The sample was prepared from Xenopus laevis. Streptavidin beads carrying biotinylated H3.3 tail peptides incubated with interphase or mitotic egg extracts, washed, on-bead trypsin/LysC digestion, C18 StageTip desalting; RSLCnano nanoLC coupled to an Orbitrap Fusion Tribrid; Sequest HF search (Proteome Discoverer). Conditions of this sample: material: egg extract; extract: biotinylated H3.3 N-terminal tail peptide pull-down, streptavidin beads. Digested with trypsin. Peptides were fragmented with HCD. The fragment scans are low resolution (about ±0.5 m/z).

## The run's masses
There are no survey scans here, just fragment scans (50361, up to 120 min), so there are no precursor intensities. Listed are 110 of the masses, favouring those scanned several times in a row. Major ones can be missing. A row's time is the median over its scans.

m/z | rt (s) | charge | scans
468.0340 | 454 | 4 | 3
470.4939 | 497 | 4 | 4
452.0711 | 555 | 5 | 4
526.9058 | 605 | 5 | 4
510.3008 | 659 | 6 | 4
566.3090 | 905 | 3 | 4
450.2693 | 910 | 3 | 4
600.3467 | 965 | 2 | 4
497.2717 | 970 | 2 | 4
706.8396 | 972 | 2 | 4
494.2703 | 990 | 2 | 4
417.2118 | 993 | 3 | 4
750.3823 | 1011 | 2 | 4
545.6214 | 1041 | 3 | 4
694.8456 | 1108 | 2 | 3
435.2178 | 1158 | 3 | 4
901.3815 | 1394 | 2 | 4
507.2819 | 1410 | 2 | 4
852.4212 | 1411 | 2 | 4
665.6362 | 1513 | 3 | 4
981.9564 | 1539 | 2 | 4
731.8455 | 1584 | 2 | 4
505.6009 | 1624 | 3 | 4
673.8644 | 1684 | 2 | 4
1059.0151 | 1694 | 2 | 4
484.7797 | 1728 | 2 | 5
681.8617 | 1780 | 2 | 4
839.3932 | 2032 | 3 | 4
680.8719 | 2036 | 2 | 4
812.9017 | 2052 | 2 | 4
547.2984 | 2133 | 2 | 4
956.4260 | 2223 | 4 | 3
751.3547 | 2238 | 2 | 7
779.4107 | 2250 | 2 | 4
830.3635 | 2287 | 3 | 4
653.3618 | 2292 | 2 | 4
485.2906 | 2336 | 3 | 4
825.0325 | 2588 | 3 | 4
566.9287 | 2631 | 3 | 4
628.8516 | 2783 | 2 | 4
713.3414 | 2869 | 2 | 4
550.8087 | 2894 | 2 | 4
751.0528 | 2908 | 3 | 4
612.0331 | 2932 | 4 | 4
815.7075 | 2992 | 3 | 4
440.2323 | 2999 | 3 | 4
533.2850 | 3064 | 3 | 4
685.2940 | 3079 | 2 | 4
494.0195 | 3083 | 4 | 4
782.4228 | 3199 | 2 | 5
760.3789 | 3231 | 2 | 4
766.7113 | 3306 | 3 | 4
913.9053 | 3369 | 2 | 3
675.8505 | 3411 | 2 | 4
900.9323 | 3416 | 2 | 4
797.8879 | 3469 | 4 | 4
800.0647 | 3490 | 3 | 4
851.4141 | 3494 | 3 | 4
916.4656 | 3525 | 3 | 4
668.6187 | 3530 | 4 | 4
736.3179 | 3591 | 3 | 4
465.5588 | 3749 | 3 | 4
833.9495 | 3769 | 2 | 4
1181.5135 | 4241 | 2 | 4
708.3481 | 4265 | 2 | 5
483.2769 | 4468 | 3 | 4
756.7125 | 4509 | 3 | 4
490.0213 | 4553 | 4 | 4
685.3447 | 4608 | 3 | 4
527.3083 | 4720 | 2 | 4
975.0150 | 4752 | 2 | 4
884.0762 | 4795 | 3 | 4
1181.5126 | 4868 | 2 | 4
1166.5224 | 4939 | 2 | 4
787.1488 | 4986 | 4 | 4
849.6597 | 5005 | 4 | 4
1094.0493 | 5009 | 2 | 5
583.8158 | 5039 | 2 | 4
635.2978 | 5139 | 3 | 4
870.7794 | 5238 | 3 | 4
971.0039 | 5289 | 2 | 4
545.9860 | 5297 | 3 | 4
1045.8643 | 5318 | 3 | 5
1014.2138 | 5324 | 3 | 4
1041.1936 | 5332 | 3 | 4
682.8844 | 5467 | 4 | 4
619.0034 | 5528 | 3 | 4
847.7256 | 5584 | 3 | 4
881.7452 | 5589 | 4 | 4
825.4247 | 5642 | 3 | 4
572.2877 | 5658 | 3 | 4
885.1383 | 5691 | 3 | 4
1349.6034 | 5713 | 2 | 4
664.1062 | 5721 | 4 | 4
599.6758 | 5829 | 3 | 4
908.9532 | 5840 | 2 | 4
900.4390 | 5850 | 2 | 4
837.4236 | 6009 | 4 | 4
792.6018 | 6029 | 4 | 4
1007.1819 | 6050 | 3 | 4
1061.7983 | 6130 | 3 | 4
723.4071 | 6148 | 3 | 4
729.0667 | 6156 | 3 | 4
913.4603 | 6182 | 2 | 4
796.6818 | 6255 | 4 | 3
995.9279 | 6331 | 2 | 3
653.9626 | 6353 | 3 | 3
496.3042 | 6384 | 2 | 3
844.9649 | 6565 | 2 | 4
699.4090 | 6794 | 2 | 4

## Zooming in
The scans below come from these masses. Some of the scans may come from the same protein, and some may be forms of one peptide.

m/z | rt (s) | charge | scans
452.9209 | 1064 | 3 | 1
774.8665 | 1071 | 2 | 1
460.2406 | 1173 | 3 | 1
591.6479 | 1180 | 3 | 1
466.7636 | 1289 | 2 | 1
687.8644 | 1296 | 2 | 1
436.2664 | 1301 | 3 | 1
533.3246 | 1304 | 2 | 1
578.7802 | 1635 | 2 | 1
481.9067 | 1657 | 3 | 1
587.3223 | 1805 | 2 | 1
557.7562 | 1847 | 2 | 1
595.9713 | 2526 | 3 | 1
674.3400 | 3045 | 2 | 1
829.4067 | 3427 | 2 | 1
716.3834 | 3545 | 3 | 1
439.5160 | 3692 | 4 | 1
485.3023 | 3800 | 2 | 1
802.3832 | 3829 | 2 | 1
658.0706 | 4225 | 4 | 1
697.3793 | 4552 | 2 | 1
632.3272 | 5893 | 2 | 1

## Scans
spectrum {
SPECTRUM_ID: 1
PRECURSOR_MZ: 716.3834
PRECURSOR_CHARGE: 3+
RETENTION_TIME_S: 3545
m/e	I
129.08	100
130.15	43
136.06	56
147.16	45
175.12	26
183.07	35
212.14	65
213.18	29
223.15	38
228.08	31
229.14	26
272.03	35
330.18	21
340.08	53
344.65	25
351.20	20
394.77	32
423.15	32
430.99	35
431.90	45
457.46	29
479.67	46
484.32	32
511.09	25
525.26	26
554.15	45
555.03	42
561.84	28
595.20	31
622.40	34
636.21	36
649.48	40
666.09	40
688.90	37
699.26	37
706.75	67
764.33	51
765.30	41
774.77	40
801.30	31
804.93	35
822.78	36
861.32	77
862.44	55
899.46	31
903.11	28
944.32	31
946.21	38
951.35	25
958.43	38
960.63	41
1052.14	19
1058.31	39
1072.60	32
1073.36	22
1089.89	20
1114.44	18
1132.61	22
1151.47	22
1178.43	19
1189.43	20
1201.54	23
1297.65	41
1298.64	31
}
Candidates:
* ASAPLAPNQPGAGGPPPLPGQPR [high]
Protein: YLP motif-containing protein 1 (ylpm1.L, A0A1L8F978)
Peak identities:
  175.12 y1
  272.03 y2
  479.67 y9²⁺
  511.09 b6
  554.15 y5
  595.20 b14²⁺
  649.48 y14²⁺
  764.33 y7
  861.32 y8
  862.44 y8 13C
  958.43 y9
  1072.60 y11
  1114.44 b13-H2O
  1132.61 b13
  1189.43 b14
  1297.65 y14
  1298.64 y14 13C

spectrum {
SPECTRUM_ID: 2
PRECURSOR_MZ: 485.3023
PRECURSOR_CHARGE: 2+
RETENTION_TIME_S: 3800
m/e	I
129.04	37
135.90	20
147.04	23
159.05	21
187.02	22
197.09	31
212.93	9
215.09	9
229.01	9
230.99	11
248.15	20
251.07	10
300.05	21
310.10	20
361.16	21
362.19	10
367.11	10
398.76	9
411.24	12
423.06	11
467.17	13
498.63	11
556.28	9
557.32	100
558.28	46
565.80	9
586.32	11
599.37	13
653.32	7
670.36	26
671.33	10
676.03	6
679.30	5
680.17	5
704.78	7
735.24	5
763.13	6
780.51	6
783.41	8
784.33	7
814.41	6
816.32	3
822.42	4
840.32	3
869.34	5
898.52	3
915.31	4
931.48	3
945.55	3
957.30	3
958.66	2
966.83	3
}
Candidates:
* ADIIPVLTK [high]
Protein: YLP motif-containing protein 1 (ylpm1.L, A0A1L8F978)
Peak identities:
  129.04 y1-H2O
  147.04 y1
  159.05 a2
  187.02 b2
  230.99 y2-NH3 or y4²⁺
  248.15 y2
  300.05 b3
  361.16 y3
  557.32 y5
  558.28 y5 13C
  653.32 y6-NH3
  670.36 y6
  671.33 y6 13C
  783.41 y7
  898.52 y8

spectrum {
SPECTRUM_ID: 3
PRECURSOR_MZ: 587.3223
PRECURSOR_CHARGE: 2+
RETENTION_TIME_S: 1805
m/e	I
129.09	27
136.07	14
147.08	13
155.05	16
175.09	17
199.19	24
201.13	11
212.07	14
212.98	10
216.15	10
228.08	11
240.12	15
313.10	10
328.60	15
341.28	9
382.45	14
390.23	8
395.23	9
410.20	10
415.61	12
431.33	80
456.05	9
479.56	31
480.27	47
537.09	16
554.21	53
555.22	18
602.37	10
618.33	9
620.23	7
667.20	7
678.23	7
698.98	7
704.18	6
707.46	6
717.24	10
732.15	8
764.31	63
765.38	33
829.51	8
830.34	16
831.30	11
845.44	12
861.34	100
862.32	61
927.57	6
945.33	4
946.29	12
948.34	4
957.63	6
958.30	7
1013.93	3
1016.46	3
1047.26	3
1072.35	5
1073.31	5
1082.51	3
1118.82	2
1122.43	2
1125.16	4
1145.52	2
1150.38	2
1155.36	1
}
Candidates:
* TGGPPPLPGQPR [high]
Protein: YLP motif-containing protein 1 (ylpm1.L, A0A1L8F978)
Peak identities:
  175.09 y1
  216.15 b3
  313.10 b4
  410.20 b5
  431.33 y8²⁺
  480.27 y9²⁺
  537.09 y5-NH3 or y11²⁺
  554.21 y5
  555.22 y5 13C
  602.37 b7-H2O
  620.23 b7
  667.20 y6
  717.24 b8
  764.31 y7
  765.38 y7 13C
  861.34 y8
  862.32 y8 13C
  958.30 y9
  1072.35 y11

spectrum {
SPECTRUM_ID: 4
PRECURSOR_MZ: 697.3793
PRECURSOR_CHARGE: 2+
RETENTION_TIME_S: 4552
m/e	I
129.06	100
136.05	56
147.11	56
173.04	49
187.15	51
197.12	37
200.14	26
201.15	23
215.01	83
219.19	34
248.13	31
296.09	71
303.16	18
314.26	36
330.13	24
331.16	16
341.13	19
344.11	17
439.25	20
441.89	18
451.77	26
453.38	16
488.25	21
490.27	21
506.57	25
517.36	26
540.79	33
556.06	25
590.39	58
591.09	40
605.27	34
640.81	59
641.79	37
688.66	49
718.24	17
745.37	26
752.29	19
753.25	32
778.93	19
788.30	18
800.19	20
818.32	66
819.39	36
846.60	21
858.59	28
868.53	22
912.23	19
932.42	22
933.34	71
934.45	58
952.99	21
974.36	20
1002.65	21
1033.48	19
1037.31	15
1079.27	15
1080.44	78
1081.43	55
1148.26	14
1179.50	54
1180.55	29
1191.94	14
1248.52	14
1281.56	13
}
Candidates:
* LTVFDWDRLTK [high]
Protein: Myoferlin isoform X1 (myof.L, A0A8J0T9Y7)
Peak identities:
  129.06 y1-H2O
  147.11 y1
  187.15 a2
  197.12 b2-H2O
  215.01 b2
  248.13 y2
  296.09 b3-H2O
  344.11 y3-NH3
  517.36 y4 or b8²⁺
  540.79 y8²⁺
  590.39 y9²⁺
  640.81 y10²⁺
  688.66 parent-H2O²⁺
  818.32 y6
  819.39 y6 13C
  933.34 y7
  1033.48 b8
  1080.44 y8
  1081.43 y8 13C
  1179.50 y9
  1180.55 y9 13C

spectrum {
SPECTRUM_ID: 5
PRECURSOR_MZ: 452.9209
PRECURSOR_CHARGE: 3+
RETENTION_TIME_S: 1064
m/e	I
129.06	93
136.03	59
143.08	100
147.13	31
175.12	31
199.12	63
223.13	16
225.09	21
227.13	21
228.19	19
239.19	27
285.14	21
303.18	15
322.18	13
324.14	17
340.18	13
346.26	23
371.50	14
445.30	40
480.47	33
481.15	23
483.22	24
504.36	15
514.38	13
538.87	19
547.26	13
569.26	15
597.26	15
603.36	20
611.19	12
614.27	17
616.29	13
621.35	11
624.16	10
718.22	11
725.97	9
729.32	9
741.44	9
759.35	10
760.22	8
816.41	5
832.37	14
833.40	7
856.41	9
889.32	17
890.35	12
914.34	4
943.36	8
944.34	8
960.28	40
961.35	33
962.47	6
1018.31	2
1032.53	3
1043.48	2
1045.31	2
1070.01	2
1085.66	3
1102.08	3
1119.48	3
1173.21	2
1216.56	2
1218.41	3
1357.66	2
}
Candidates:
* GILIAGNDEQKAK [fairly high]
Protein: Complex I assembly factor ACAD9, mitochondrial (acad9.S, Q6DDF2)
Peak identities:
  129.06 y1-H2O
  143.08 a2
  147.13 y1
  199.12 b4²⁺
  346.26 y3
  445.30 y8²⁺
  480.47 y9²⁺
  603.36 y5
  621.35 b7-H2O
  832.37 y7
  833.40 y7 13C
  889.32 y8
  890.35 y8 13C

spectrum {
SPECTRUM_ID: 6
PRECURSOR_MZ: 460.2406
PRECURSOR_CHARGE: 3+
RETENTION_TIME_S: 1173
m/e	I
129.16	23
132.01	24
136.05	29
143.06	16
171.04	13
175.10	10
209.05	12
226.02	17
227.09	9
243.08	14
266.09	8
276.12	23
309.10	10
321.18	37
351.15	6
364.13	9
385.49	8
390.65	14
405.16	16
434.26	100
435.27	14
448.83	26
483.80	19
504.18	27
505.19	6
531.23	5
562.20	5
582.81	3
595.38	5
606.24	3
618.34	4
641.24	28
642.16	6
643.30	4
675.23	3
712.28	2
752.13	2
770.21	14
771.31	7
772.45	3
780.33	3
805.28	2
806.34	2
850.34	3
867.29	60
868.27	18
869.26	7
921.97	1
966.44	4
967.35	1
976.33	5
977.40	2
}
Candidates:
* NQGLVPEHVETR [high]
Protein: Myoferlin isoform X1 (myof.L, A0A8J0T9Y7)
Peak identities:
  175.10 y1
  226.02 b2-NH3
  243.08 b2
  276.12 y2
  321.18 y5²⁺
  385.49 y6²⁺
  405.16 y3
  434.26 y7²⁺
  483.80 y8²⁺
  504.18 y4
  505.19 y4 13C
  531.23 y9-H2O²⁺
  641.24 y5
  642.16 y5 13C
  770.21 y6
  771.31 y6 13C
  850.34 y7-NH3
  867.29 y7
  868.27 y7 13C
  966.44 y8
  967.35 y8 13C

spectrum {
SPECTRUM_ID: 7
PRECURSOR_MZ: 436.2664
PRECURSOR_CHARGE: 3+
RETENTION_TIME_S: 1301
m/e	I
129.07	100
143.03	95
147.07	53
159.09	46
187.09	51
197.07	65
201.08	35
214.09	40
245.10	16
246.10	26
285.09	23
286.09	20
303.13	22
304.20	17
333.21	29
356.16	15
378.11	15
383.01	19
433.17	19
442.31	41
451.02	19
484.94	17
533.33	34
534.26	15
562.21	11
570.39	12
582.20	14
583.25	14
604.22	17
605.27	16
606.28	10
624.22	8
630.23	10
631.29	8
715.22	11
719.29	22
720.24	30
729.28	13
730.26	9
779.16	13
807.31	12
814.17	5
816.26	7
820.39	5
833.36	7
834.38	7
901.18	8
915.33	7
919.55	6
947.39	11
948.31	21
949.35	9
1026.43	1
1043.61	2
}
Candidates:
* QLPGNNIKPVVK [high]
Protein: Myoferlin isoform X1 (myof.L, A0A8J0T9Y7)
Peak identities:
  129.07 y1-H2O
  147.07 y1
  214.09 a2
  246.10 y2
  356.16 y10³⁺
  378.11 b4-H2O
  433.17 b8²⁺
  442.31 y4
  484.94 y9²⁺
  533.33 y10²⁺
  570.39 y5
  624.22 b6
  719.29 b7-H2O
  1043.61 b10-H2O

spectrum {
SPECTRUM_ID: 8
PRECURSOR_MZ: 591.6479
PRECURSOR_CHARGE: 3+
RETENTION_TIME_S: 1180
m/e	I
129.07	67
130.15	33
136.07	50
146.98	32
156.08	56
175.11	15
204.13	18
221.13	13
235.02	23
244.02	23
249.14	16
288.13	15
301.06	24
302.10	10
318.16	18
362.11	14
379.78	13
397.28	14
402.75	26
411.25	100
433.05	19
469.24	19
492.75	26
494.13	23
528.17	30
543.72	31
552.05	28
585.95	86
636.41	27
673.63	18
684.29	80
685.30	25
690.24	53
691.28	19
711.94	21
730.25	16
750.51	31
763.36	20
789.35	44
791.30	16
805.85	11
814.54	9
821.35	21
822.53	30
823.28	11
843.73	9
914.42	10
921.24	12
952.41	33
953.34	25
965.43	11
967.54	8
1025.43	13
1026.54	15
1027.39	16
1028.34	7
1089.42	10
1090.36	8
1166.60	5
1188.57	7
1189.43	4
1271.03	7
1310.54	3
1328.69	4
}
Candidates:
* KGQTAVVHYVGSLDNGK [high]
Protein: peptidylprolyl isomerase (fkbp1a.S, Q6AZF2)
Peak identities:
  129.07 y1-H2O
  136.07 immonium Y
  146.98 y1
  204.13 y2
  244.02 b5²⁺
  301.06 y3-NH3
  318.16 y3
  362.11 b10³⁺
  411.25 b8²⁺
  433.05 y4
  469.24 b5-NH3
  492.75 b9²⁺
  528.17 y5-H2O
  684.29 b7
  685.30 b7 13C
  690.24 y7
  691.28 y7 13C
  730.25 y14²⁺
  789.35 y8
  821.35 b8
  823.28 y16²⁺
  952.41 y9
  953.34 y9 13C
  1089.42 y10
  1090.36 y10 13C
  1188.57 y11
  1189.43 y11 13C

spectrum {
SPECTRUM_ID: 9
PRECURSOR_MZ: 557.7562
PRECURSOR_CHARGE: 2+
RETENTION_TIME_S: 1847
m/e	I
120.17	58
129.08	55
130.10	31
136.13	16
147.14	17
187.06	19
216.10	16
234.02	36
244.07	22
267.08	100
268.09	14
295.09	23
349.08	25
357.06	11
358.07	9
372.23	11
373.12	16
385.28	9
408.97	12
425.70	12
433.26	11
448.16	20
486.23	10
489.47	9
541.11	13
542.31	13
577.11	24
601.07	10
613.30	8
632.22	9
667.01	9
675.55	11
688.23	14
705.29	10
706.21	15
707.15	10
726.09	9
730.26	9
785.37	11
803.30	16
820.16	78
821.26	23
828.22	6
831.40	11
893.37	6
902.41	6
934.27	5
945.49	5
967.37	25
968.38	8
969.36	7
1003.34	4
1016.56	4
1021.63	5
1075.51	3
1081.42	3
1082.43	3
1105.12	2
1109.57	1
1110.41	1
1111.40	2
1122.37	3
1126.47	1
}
Candidates:
* FFNEEVDSK [high]
Protein: Complex I assembly factor ACAD9, mitochondrial (acad9.S, Q6DDF2)
Peak identities:
  129.08 y1-H2O
  147.14 y1
  234.02 y2
  267.08 a2
  295.09 b2
  349.08 y3
  408.97 b3
  448.16 y4
  577.11 y5
  688.23 y6-H2O
  706.21 y6
  820.16 y7
  821.26 y7 13C
  967.37 y8

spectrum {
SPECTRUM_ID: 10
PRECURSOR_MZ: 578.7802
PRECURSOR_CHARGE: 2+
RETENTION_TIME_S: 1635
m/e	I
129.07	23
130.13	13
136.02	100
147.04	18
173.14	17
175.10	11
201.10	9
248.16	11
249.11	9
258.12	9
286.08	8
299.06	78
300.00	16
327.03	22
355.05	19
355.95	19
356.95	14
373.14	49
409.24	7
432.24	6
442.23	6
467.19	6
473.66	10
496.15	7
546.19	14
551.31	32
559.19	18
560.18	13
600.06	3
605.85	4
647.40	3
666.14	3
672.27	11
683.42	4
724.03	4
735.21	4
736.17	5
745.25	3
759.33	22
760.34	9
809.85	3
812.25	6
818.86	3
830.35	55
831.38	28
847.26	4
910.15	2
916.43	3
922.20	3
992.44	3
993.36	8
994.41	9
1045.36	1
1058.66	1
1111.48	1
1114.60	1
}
Candidates:
* YYASIGEPEK [high]
Protein: Myoferlin isoform X1 (myof.L, A0A8J0T9Y7)
Peak identities:
  129.07 y1-H2O
  147.04 y1
  258.12 y2-H2O
  299.06 a2
  327.03 b2
  355.05 y3-H2O
  373.14 y3
  467.19 b4-H2O
  559.19 y5
  672.27 y6
  759.33 y7
  760.34 y7 13C
  812.25 y8-H2O
  830.35 y8
  831.38 y8 13C
  992.44 b9-H2O
  993.36 y9

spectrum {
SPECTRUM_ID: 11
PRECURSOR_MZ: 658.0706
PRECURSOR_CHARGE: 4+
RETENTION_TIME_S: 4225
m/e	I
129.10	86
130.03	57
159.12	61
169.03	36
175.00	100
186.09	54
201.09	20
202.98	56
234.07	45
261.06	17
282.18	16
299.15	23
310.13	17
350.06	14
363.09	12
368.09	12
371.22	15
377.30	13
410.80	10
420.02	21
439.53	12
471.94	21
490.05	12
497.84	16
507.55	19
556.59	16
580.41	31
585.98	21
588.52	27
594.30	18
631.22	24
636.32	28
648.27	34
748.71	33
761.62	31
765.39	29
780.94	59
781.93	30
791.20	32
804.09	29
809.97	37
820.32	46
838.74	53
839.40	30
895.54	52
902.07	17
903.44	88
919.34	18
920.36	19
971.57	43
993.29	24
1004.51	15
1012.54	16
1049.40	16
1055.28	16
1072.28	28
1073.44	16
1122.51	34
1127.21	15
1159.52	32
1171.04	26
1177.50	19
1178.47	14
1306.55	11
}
Candidates:
* MASPTTVHLQEKEEEVVDWWSK [high]
Protein: Myoferlin isoform X1 (myof.L, A0A8J0T9Y7)
Peak identities:
  129.10 y1-H2O
  159.12 immonium W
  175.00 a2
  202.98 b2
  234.07 y2
  410.80 y6²⁺
  420.02 y3
  648.27 y15³⁺
  748.71 y18³⁺
  780.94 y19³⁺
  791.20 b14²⁺
  809.97 y20³⁺
  820.32 y6
  919.34 y7
  920.36 b9-H2O
  971.57 y15²⁺
  1049.40 b10-NH3
  1122.51 y18²⁺
  1171.04 y19²⁺
  1177.50 y9
  1178.47 y9 13C
  1306.55 y10

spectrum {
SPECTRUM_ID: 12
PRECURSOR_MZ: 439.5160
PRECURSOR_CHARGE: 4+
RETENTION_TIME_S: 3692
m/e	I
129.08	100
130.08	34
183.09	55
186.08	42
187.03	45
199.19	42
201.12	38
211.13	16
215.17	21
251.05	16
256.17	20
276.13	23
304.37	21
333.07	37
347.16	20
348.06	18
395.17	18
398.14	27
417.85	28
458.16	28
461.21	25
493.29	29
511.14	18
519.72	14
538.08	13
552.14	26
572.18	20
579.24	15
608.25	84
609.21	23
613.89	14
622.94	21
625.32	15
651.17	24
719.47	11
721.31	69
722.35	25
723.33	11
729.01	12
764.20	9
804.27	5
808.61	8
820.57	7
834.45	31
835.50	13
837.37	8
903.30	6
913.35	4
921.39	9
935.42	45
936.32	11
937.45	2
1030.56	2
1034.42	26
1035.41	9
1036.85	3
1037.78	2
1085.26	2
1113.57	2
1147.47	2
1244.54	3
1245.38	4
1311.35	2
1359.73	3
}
Candidates:
* LGKPDPIVTIIFKGEK [high]
Protein: Myoferlin isoform X1 (myof.L, A0A8J0T9Y7)
Peak identities:
  129.08 y1-H2O
  256.17 b5²⁺
  276.13 y2
  333.07 y3
  417.85 y7²⁺
  461.21 y4
  511.14 b5
  608.25 y5 or b6
  613.89 y11-H2O²⁺
  622.94 y11²⁺
  721.31 y6 or b7
  729.01 y13²⁺
  820.57 b8
  834.45 y7
  835.50 y7 13C
  921.39 b9
  935.42 y8
  936.32 y8 13C
  1034.42 y9 or b10
  1244.54 y11
  1359.73 y12

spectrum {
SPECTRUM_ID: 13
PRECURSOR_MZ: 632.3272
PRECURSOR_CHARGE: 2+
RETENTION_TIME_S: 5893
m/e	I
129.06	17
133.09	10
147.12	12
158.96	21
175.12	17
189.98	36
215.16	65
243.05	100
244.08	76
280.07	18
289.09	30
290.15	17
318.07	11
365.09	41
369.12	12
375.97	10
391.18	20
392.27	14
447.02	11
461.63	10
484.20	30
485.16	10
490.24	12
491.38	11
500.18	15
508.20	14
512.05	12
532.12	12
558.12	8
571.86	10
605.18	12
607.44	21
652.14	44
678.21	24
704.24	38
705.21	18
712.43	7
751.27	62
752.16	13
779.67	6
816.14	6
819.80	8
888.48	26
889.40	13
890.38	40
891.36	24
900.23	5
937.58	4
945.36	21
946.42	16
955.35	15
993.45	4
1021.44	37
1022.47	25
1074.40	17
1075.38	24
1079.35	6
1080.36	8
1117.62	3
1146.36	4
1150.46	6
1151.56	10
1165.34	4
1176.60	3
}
Candidates:
* LEMWVDVFPK [high]
Protein: Myoferlin isoform X1 (myof.L, A0A8J0T9Y7)
Peak identities:
  129.06 y1-H2O
  147.12 y1
  158.96 immonium W
  215.16 a2
  243.05 b2
  391.18 y3
  490.24 y4
  532.12 a4
  605.18 y5
  704.24 y6
  705.21 y6 13C
  890.38 y7
  891.36 y7 13C
  1021.44 y8
  1022.47 y8 13C
  1117.62 b9
  1150.46 y9

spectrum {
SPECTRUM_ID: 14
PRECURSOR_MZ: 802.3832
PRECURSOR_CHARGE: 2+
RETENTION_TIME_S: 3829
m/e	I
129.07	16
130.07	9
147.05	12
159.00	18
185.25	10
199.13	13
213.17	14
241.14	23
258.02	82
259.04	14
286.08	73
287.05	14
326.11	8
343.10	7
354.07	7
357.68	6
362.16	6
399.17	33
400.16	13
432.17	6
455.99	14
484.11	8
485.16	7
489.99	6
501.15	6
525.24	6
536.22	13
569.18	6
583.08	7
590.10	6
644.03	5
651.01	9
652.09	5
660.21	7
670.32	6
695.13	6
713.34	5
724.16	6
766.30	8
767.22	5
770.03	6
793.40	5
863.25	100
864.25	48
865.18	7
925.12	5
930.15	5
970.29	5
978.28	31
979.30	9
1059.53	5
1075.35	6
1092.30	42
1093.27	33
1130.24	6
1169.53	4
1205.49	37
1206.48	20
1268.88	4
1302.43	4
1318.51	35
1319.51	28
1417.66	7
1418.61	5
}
Candidates:
* WVLLNDPDDSSSGAK [high]
Protein: Myoferlin isoform X1 (myof.L, A0A8J0T9Y7)
Peak identities:
  129.07 y1-H2O
  147.05 y1
  258.02 a2
  286.08 b2
  326.11 y7²⁺
  362.16 y4
  399.17 b3
  400.16 b3 13C
  536.22 y6
  713.34 a6
  724.16 b6-NH3
  766.30 y8
  793.40 parent-H2O²⁺
  863.25 y9
  864.25 y9 13C
  978.28 y10
  979.30 y10 13C
  1075.35 y11-NH3
  1092.30 y11
  1093.27 y11 13C
  1205.49 y12
  1206.48 y12 13C
  1318.51 y13
  1319.51 y13 13C
  1417.66 y14
  1418.61 y14 13C

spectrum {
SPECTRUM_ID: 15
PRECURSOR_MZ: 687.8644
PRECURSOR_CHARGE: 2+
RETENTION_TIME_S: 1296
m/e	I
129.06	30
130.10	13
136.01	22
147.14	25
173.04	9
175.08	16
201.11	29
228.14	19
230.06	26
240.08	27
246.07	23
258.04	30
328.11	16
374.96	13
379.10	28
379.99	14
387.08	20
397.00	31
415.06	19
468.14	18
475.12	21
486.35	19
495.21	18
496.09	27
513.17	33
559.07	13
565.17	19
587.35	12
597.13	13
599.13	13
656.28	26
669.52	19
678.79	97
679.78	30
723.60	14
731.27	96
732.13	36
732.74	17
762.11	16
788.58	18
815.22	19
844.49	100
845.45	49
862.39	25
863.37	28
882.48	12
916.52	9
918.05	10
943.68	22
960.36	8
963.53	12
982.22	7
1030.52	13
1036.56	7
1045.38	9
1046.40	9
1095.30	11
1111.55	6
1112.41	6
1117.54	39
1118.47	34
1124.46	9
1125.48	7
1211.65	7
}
Candidates:
* QESSVIGAQTQVK [high]
Protein: Zinc finger FYVE domain-containing protein (zfyve16.L, A0A1L8I1V2)
Peak identities:
  129.06 y1-H2O
  147.14 y1
  228.14 y2-H2O
  230.06 a2
  240.08 b2-H2O
  246.07 y2
  258.04 b2
  328.11 b3-NH3
  415.06 b4-NH3
  475.12 y4
  513.17 b5-H2O
  656.28 y6-H2O
  678.79 parent-H2O²⁺
  731.27 y7
  732.13 y7 13C
  844.49 y8
  845.45 y8 13C
  882.48 b9-H2O
  943.68 y9
  1030.52 y10
  1111.55 b11-H2O
  1112.41 b11-NH3
  1117.54 y11
  1118.47 y11 13C
  1211.65 b12-NH3

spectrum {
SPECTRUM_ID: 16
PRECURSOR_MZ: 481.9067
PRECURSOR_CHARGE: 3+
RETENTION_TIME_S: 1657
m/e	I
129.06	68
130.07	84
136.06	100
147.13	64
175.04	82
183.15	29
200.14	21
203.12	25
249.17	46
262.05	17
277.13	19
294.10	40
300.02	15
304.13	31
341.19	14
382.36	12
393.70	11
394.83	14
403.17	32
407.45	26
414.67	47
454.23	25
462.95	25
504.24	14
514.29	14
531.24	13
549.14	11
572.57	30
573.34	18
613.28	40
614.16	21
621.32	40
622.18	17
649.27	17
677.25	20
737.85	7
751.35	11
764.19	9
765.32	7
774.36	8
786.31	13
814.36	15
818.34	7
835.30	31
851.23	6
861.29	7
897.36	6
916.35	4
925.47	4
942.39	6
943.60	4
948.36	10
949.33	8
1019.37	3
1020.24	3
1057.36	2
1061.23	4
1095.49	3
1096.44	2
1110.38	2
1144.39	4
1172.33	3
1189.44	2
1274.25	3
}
Candidates:
* MAPSDQHGAAAIFK [high]
Protein: Myoferlin isoform X1 (myof.L, A0A8J0T9Y7)
Peak identities:
  129.06 y1-H2O
  147.13 y1
  175.04 a2
  203.12 b2
  277.13 y2-NH3
  294.10 y2
  300.02 b3
  382.36 y11³⁺
  407.45 y3
  414.67 y12³⁺
  531.24 y5-H2O
  549.14 y5
  572.57 y11²⁺
  613.28 b6-NH3
  614.16 b6-NH3 13C
  621.32 y12²⁺
  649.27 b13²⁺
  677.25 y7
  814.36 y8
  925.47 y9-NH3
  942.39 y9
  948.36 b10-H2O
  1019.37 b11-H2O
  1020.24 b11-H2O 13C
  1057.36 y10
  1144.39 y11

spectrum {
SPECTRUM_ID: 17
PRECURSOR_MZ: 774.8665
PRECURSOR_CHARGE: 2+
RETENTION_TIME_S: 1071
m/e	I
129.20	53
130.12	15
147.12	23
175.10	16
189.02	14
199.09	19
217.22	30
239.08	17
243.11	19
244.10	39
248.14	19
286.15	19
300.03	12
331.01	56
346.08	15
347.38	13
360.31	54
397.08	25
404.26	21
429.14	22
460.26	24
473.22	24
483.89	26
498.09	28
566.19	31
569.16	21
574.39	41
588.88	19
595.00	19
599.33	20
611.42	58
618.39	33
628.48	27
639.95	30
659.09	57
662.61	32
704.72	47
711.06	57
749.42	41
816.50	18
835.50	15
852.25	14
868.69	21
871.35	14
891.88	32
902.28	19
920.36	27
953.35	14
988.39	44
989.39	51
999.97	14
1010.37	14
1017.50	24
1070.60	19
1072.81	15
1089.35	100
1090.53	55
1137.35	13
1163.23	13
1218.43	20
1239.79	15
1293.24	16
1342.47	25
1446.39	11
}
Candidates:
* SENETSQNSVLGQR [high]
Protein: Zinc finger FYVE domain-containing protein (zfyve16.L, A0A1L8I1V2)
Peak identities:
  175.10 y1
  189.02 a2
  199.09 b2-H2O
  217.22 b2
  331.01 b3
  360.31 y3
  460.26 b4
  473.22 y4
  659.09 y6
  988.39 y9
  1089.35 y10
  1090.53 y10 13C
  1218.43 y11

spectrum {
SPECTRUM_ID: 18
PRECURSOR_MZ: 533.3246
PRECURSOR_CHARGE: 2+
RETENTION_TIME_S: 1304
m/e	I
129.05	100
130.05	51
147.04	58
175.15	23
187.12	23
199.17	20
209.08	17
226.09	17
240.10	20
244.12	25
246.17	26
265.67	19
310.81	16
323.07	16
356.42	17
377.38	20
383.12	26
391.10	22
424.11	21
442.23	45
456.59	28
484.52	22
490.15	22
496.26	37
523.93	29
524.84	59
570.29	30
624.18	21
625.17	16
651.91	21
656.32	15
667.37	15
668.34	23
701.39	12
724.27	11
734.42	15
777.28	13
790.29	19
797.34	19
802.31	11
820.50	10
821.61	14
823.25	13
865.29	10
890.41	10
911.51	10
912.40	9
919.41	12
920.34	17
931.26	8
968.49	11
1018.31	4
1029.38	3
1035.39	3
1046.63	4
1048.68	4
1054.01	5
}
Relative to scan 7, the neutral mass is about 241.14 Da lighter. Recurring here: that scan's y1, y2, y4 and y5. Shifted by that mass: scan 7's b6 to 383.12 (b4 here).
Candidates:
* PGNNIKPVVK [high]
Protein: Myoferlin isoform X1 (myof.L, A0A8J0T9Y7)
Peak identities:
  129.05 y1-H2O
  147.04 y1
  246.17 y2
  383.12 b4
  442.23 y4
  496.26 b5
  570.29 y5
  624.18 b6
  797.34 y7
  802.31 b8-H2O
  820.50 b8
  911.51 y8
  919.41 b9
  968.49 y9

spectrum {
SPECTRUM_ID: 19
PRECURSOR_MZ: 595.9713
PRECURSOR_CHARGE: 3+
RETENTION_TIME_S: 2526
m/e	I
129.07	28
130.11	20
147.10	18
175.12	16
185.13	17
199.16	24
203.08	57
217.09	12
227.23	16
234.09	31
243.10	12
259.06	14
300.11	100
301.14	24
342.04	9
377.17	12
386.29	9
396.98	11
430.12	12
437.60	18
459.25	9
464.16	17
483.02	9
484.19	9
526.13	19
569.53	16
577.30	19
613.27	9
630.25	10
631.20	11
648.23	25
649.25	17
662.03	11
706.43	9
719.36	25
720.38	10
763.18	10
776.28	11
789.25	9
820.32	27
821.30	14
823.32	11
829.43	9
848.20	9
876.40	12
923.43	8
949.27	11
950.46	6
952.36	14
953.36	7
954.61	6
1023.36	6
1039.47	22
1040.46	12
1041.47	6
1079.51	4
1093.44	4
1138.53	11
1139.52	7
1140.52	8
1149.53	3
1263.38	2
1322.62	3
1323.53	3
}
Candidates:
* NFTTALVSYQEQEKK [fairly high]
Protein: Uncharacterized protein LOC108719050 isoform X1 (LOC108719050, A0A8J0VJH8)
Peak identities:
  129.07 y1-H2O
  147.10 y1
  203.08 y3²⁺
  234.09 a2
  464.16 b4
  630.25 b6-H2O
  631.20 b6-NH3
  648.23 b6
  662.03 y11²⁺
  763.18 y13²⁺
  789.25 y6
  820.32 b14²⁺
  952.36 y7
  953.36 y7 13C
  1039.47 y8
  1040.46 y8 13C
  1138.53 y9
  1139.52 y9 13C
  1322.62 y11
  1323.53 y11 13C

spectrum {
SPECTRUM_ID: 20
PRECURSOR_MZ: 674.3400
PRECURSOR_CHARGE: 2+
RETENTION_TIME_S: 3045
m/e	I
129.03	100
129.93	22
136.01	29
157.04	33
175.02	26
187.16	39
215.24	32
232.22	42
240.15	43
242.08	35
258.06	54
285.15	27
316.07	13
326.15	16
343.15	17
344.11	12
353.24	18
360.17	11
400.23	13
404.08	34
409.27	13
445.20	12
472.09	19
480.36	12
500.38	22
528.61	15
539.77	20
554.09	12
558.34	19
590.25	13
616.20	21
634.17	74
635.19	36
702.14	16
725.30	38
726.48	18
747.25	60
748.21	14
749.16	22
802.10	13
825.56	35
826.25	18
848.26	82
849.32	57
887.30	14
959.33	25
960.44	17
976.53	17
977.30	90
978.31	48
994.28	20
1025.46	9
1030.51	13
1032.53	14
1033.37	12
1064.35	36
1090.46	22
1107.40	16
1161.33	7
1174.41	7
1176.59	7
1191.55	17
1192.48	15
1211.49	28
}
Candidates:
* GVTLETITEGDGR [high]
Protein: peptidylprolyl isomerase (fkbp1a.S, Q6AZF2)
Peak identities:
  129.03 a2
  157.04 b2
  175.02 y1
  232.22 y2
  258.06 b3
  343.15 a4
  404.08 y4
  472.09 a5
  616.20 y6-H2O
  634.17 y6
  635.19 y6 13C
  747.25 y7
  748.21 y7 13C
  848.26 y8
  849.32 y8 13C
  959.33 y9-H2O
  960.44 y9-H2O 13C
  977.30 y9
  978.31 y9 13C
  1090.46 y10
  1174.41 y11-NH3
  1191.55 y11
  1192.48 y11 13C

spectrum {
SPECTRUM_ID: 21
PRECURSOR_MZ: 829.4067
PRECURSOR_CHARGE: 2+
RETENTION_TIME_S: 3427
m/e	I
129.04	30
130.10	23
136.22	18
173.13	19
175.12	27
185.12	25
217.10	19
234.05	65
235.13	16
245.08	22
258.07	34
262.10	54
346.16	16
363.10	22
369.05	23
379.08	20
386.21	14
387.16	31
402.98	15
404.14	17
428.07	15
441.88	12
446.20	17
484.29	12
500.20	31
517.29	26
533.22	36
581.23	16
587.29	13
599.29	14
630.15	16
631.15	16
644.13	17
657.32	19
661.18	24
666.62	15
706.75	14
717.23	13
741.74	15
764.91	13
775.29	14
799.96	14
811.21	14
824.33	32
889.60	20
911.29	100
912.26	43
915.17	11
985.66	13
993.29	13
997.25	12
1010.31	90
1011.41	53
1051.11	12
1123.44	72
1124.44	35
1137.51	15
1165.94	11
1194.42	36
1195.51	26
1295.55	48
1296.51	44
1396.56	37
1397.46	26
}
Relative to scan 19, the neutral mass is about 128.09 Da lighter. Moved by the same mass: that scan's y6 to 661.18 (y5 here), y7 to 824.33 (y6 here), y8 to 911.29 (y7 here), y9 to 1010.31 (y8 here), y11 to 1194.42 (y10 here).
Candidates:
* NFTTALVSYQEQEK [high]
Protein: Uncharacterized protein LOC108719050 isoform X1 (LOC108719050, A0A8J0VJH8)
Peak identities:
  129.04 y1-H2O
  234.05 a2
  245.08 b2-NH3
  258.07 y2-H2O
  262.10 b2
  346.16 b3-NH3
  363.10 b3
  404.14 y3
  446.20 b4-H2O
  533.22 y4
  630.15 b6-H2O
  631.15 b6-NH3
  644.13 y5-NH3
  661.18 y5
  824.33 y6
  911.29 y7
  912.26 y7 13C
  997.25 b9
  1010.31 y8
  1011.41 y8 13C
  1123.44 y9
  1124.44 y9 13C
  1194.42 y10
  1195.51 y10 13C
  1295.55 y11
  1296.51 y11 13C
  1396.56 y12
  1397.46 y12 13C

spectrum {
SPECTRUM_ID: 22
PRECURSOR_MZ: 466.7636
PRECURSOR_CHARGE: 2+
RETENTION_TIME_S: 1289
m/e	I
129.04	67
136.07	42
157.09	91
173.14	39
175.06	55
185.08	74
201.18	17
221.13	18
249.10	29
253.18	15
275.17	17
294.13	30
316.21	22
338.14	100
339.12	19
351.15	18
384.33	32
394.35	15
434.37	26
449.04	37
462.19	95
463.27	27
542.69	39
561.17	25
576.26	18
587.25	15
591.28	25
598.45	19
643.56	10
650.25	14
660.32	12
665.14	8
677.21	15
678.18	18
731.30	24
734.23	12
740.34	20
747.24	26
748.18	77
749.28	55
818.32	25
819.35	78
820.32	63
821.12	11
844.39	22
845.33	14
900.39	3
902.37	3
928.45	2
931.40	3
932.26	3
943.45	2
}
Candidates:
* IAATNPAFK [high]
Protein: Uncharacterized protein LOC108719050 isoform X1 (LOC108719050, A0A8J0VJH8)
Peak identities:
  129.04 y1-H2O
  157.09 a2
  185.08 b2
  294.13 y2
  462.19 y4
  463.27 y4 13C
  576.26 y5
  677.21 y6
  731.30 y7-NH3
  748.18 y7
  819.35 y8

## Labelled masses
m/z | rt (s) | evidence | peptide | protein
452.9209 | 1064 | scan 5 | GILIAGNDEQKAK | acad9.S
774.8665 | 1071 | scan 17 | SENETSQNSVLGQR | zfyve16.L
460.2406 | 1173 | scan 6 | NQGLVPEHVETR | myof.L
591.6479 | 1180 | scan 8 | KGQTAVVHYVGSLDNGK | fkbp1a.S
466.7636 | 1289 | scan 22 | IAATNPAFK | Uncharacterized protein LOC108719050 isoform X1 (A0A8J0VJH8)
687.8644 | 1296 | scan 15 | QESSVIGAQTQVK | zfyve16.L
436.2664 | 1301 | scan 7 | QLPGNNIKPVVK | myof.L
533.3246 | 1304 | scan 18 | PGNNIKPVVK | myof.L
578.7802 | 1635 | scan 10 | YYASIGEPEK | myof.L
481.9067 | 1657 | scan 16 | MAPSDQHGAAAIFK | myof.L
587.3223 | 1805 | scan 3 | TGGPPPLPGQPR | ylpm1.L
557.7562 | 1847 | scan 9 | FFNEEVDSK | acad9.S
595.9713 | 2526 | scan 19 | NFTTALVSYQEQEKK | Uncharacterized protein LOC108719050 isoform X1 (A0A8J0VJH8)
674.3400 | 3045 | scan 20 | GVTLETITEGDGR | fkbp1a.S
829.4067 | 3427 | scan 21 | NFTTALVSYQEQEK | Uncharacterized protein LOC108719050 isoform X1 (A0A8J0VJH8)
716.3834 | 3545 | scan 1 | ASAPLAPNQPGAGGPPPLPGQPR | ylpm1.L
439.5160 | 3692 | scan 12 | LGKPDPIVTIIFKGEK | myof.L
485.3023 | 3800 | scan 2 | ADIIPVLTK | ylpm1.L
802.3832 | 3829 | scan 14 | WVLLNDPDDSSSGAK | myof.L
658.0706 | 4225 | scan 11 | MASPTTVHLQEKEEEVVDWWSK | myof.L
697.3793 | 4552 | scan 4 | LTVFDWDRLTK | myof.L
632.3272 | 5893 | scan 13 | LEMWVDVFPK | myof.L

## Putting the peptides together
- Scans 1, 2 and 3: 3 peptides of YLP motif-containing protein 1 (ylpm1.L, A0A1L8F978). These scans cover residues 1200-1208 and 1342-1376 of its 2701 residues.
- Scans 4, 6, 7, 10, 11, 12, 13, 14, 16 and 18: 10 peptides of Myoferlin isoform X1 (myof.L, A0A8J0T9Y7). These scans cover residues 17-32, 209-220, 298-312, 439-449, 1079-1092, 1465-1496, 1764-1775 and 1790-1799 of its 2086 residues.
- Scans 5 and 9: 2 peptides of Complex I assembly factor ACAD9, mitochondrial (acad9.S, Q6DDF2). These scans cover residues 78-86 and 153-165 of its 622 residues.
- Scans 8 and 20: 2 peptides of peptidylprolyl isomerase (fkbp1a.S, Q6AZF2). These scans cover residues 2-14 and 19-35 of its 108 residues.
- Scans 15 and 17: 2 peptides of Zinc finger FYVE domain-containing protein (zfyve16.L, A0A1L8I1V2). These scans cover residues 552-564 and 664-677 of its 1439 residues.
- Scans 19, 21 and 22: 3 peptides of Uncharacterized protein LOC108719050 isoform X1 (LOC108719050, A0A8J0VJH8). These scans cover residues 109-123 and 198-206 of its 226 residues.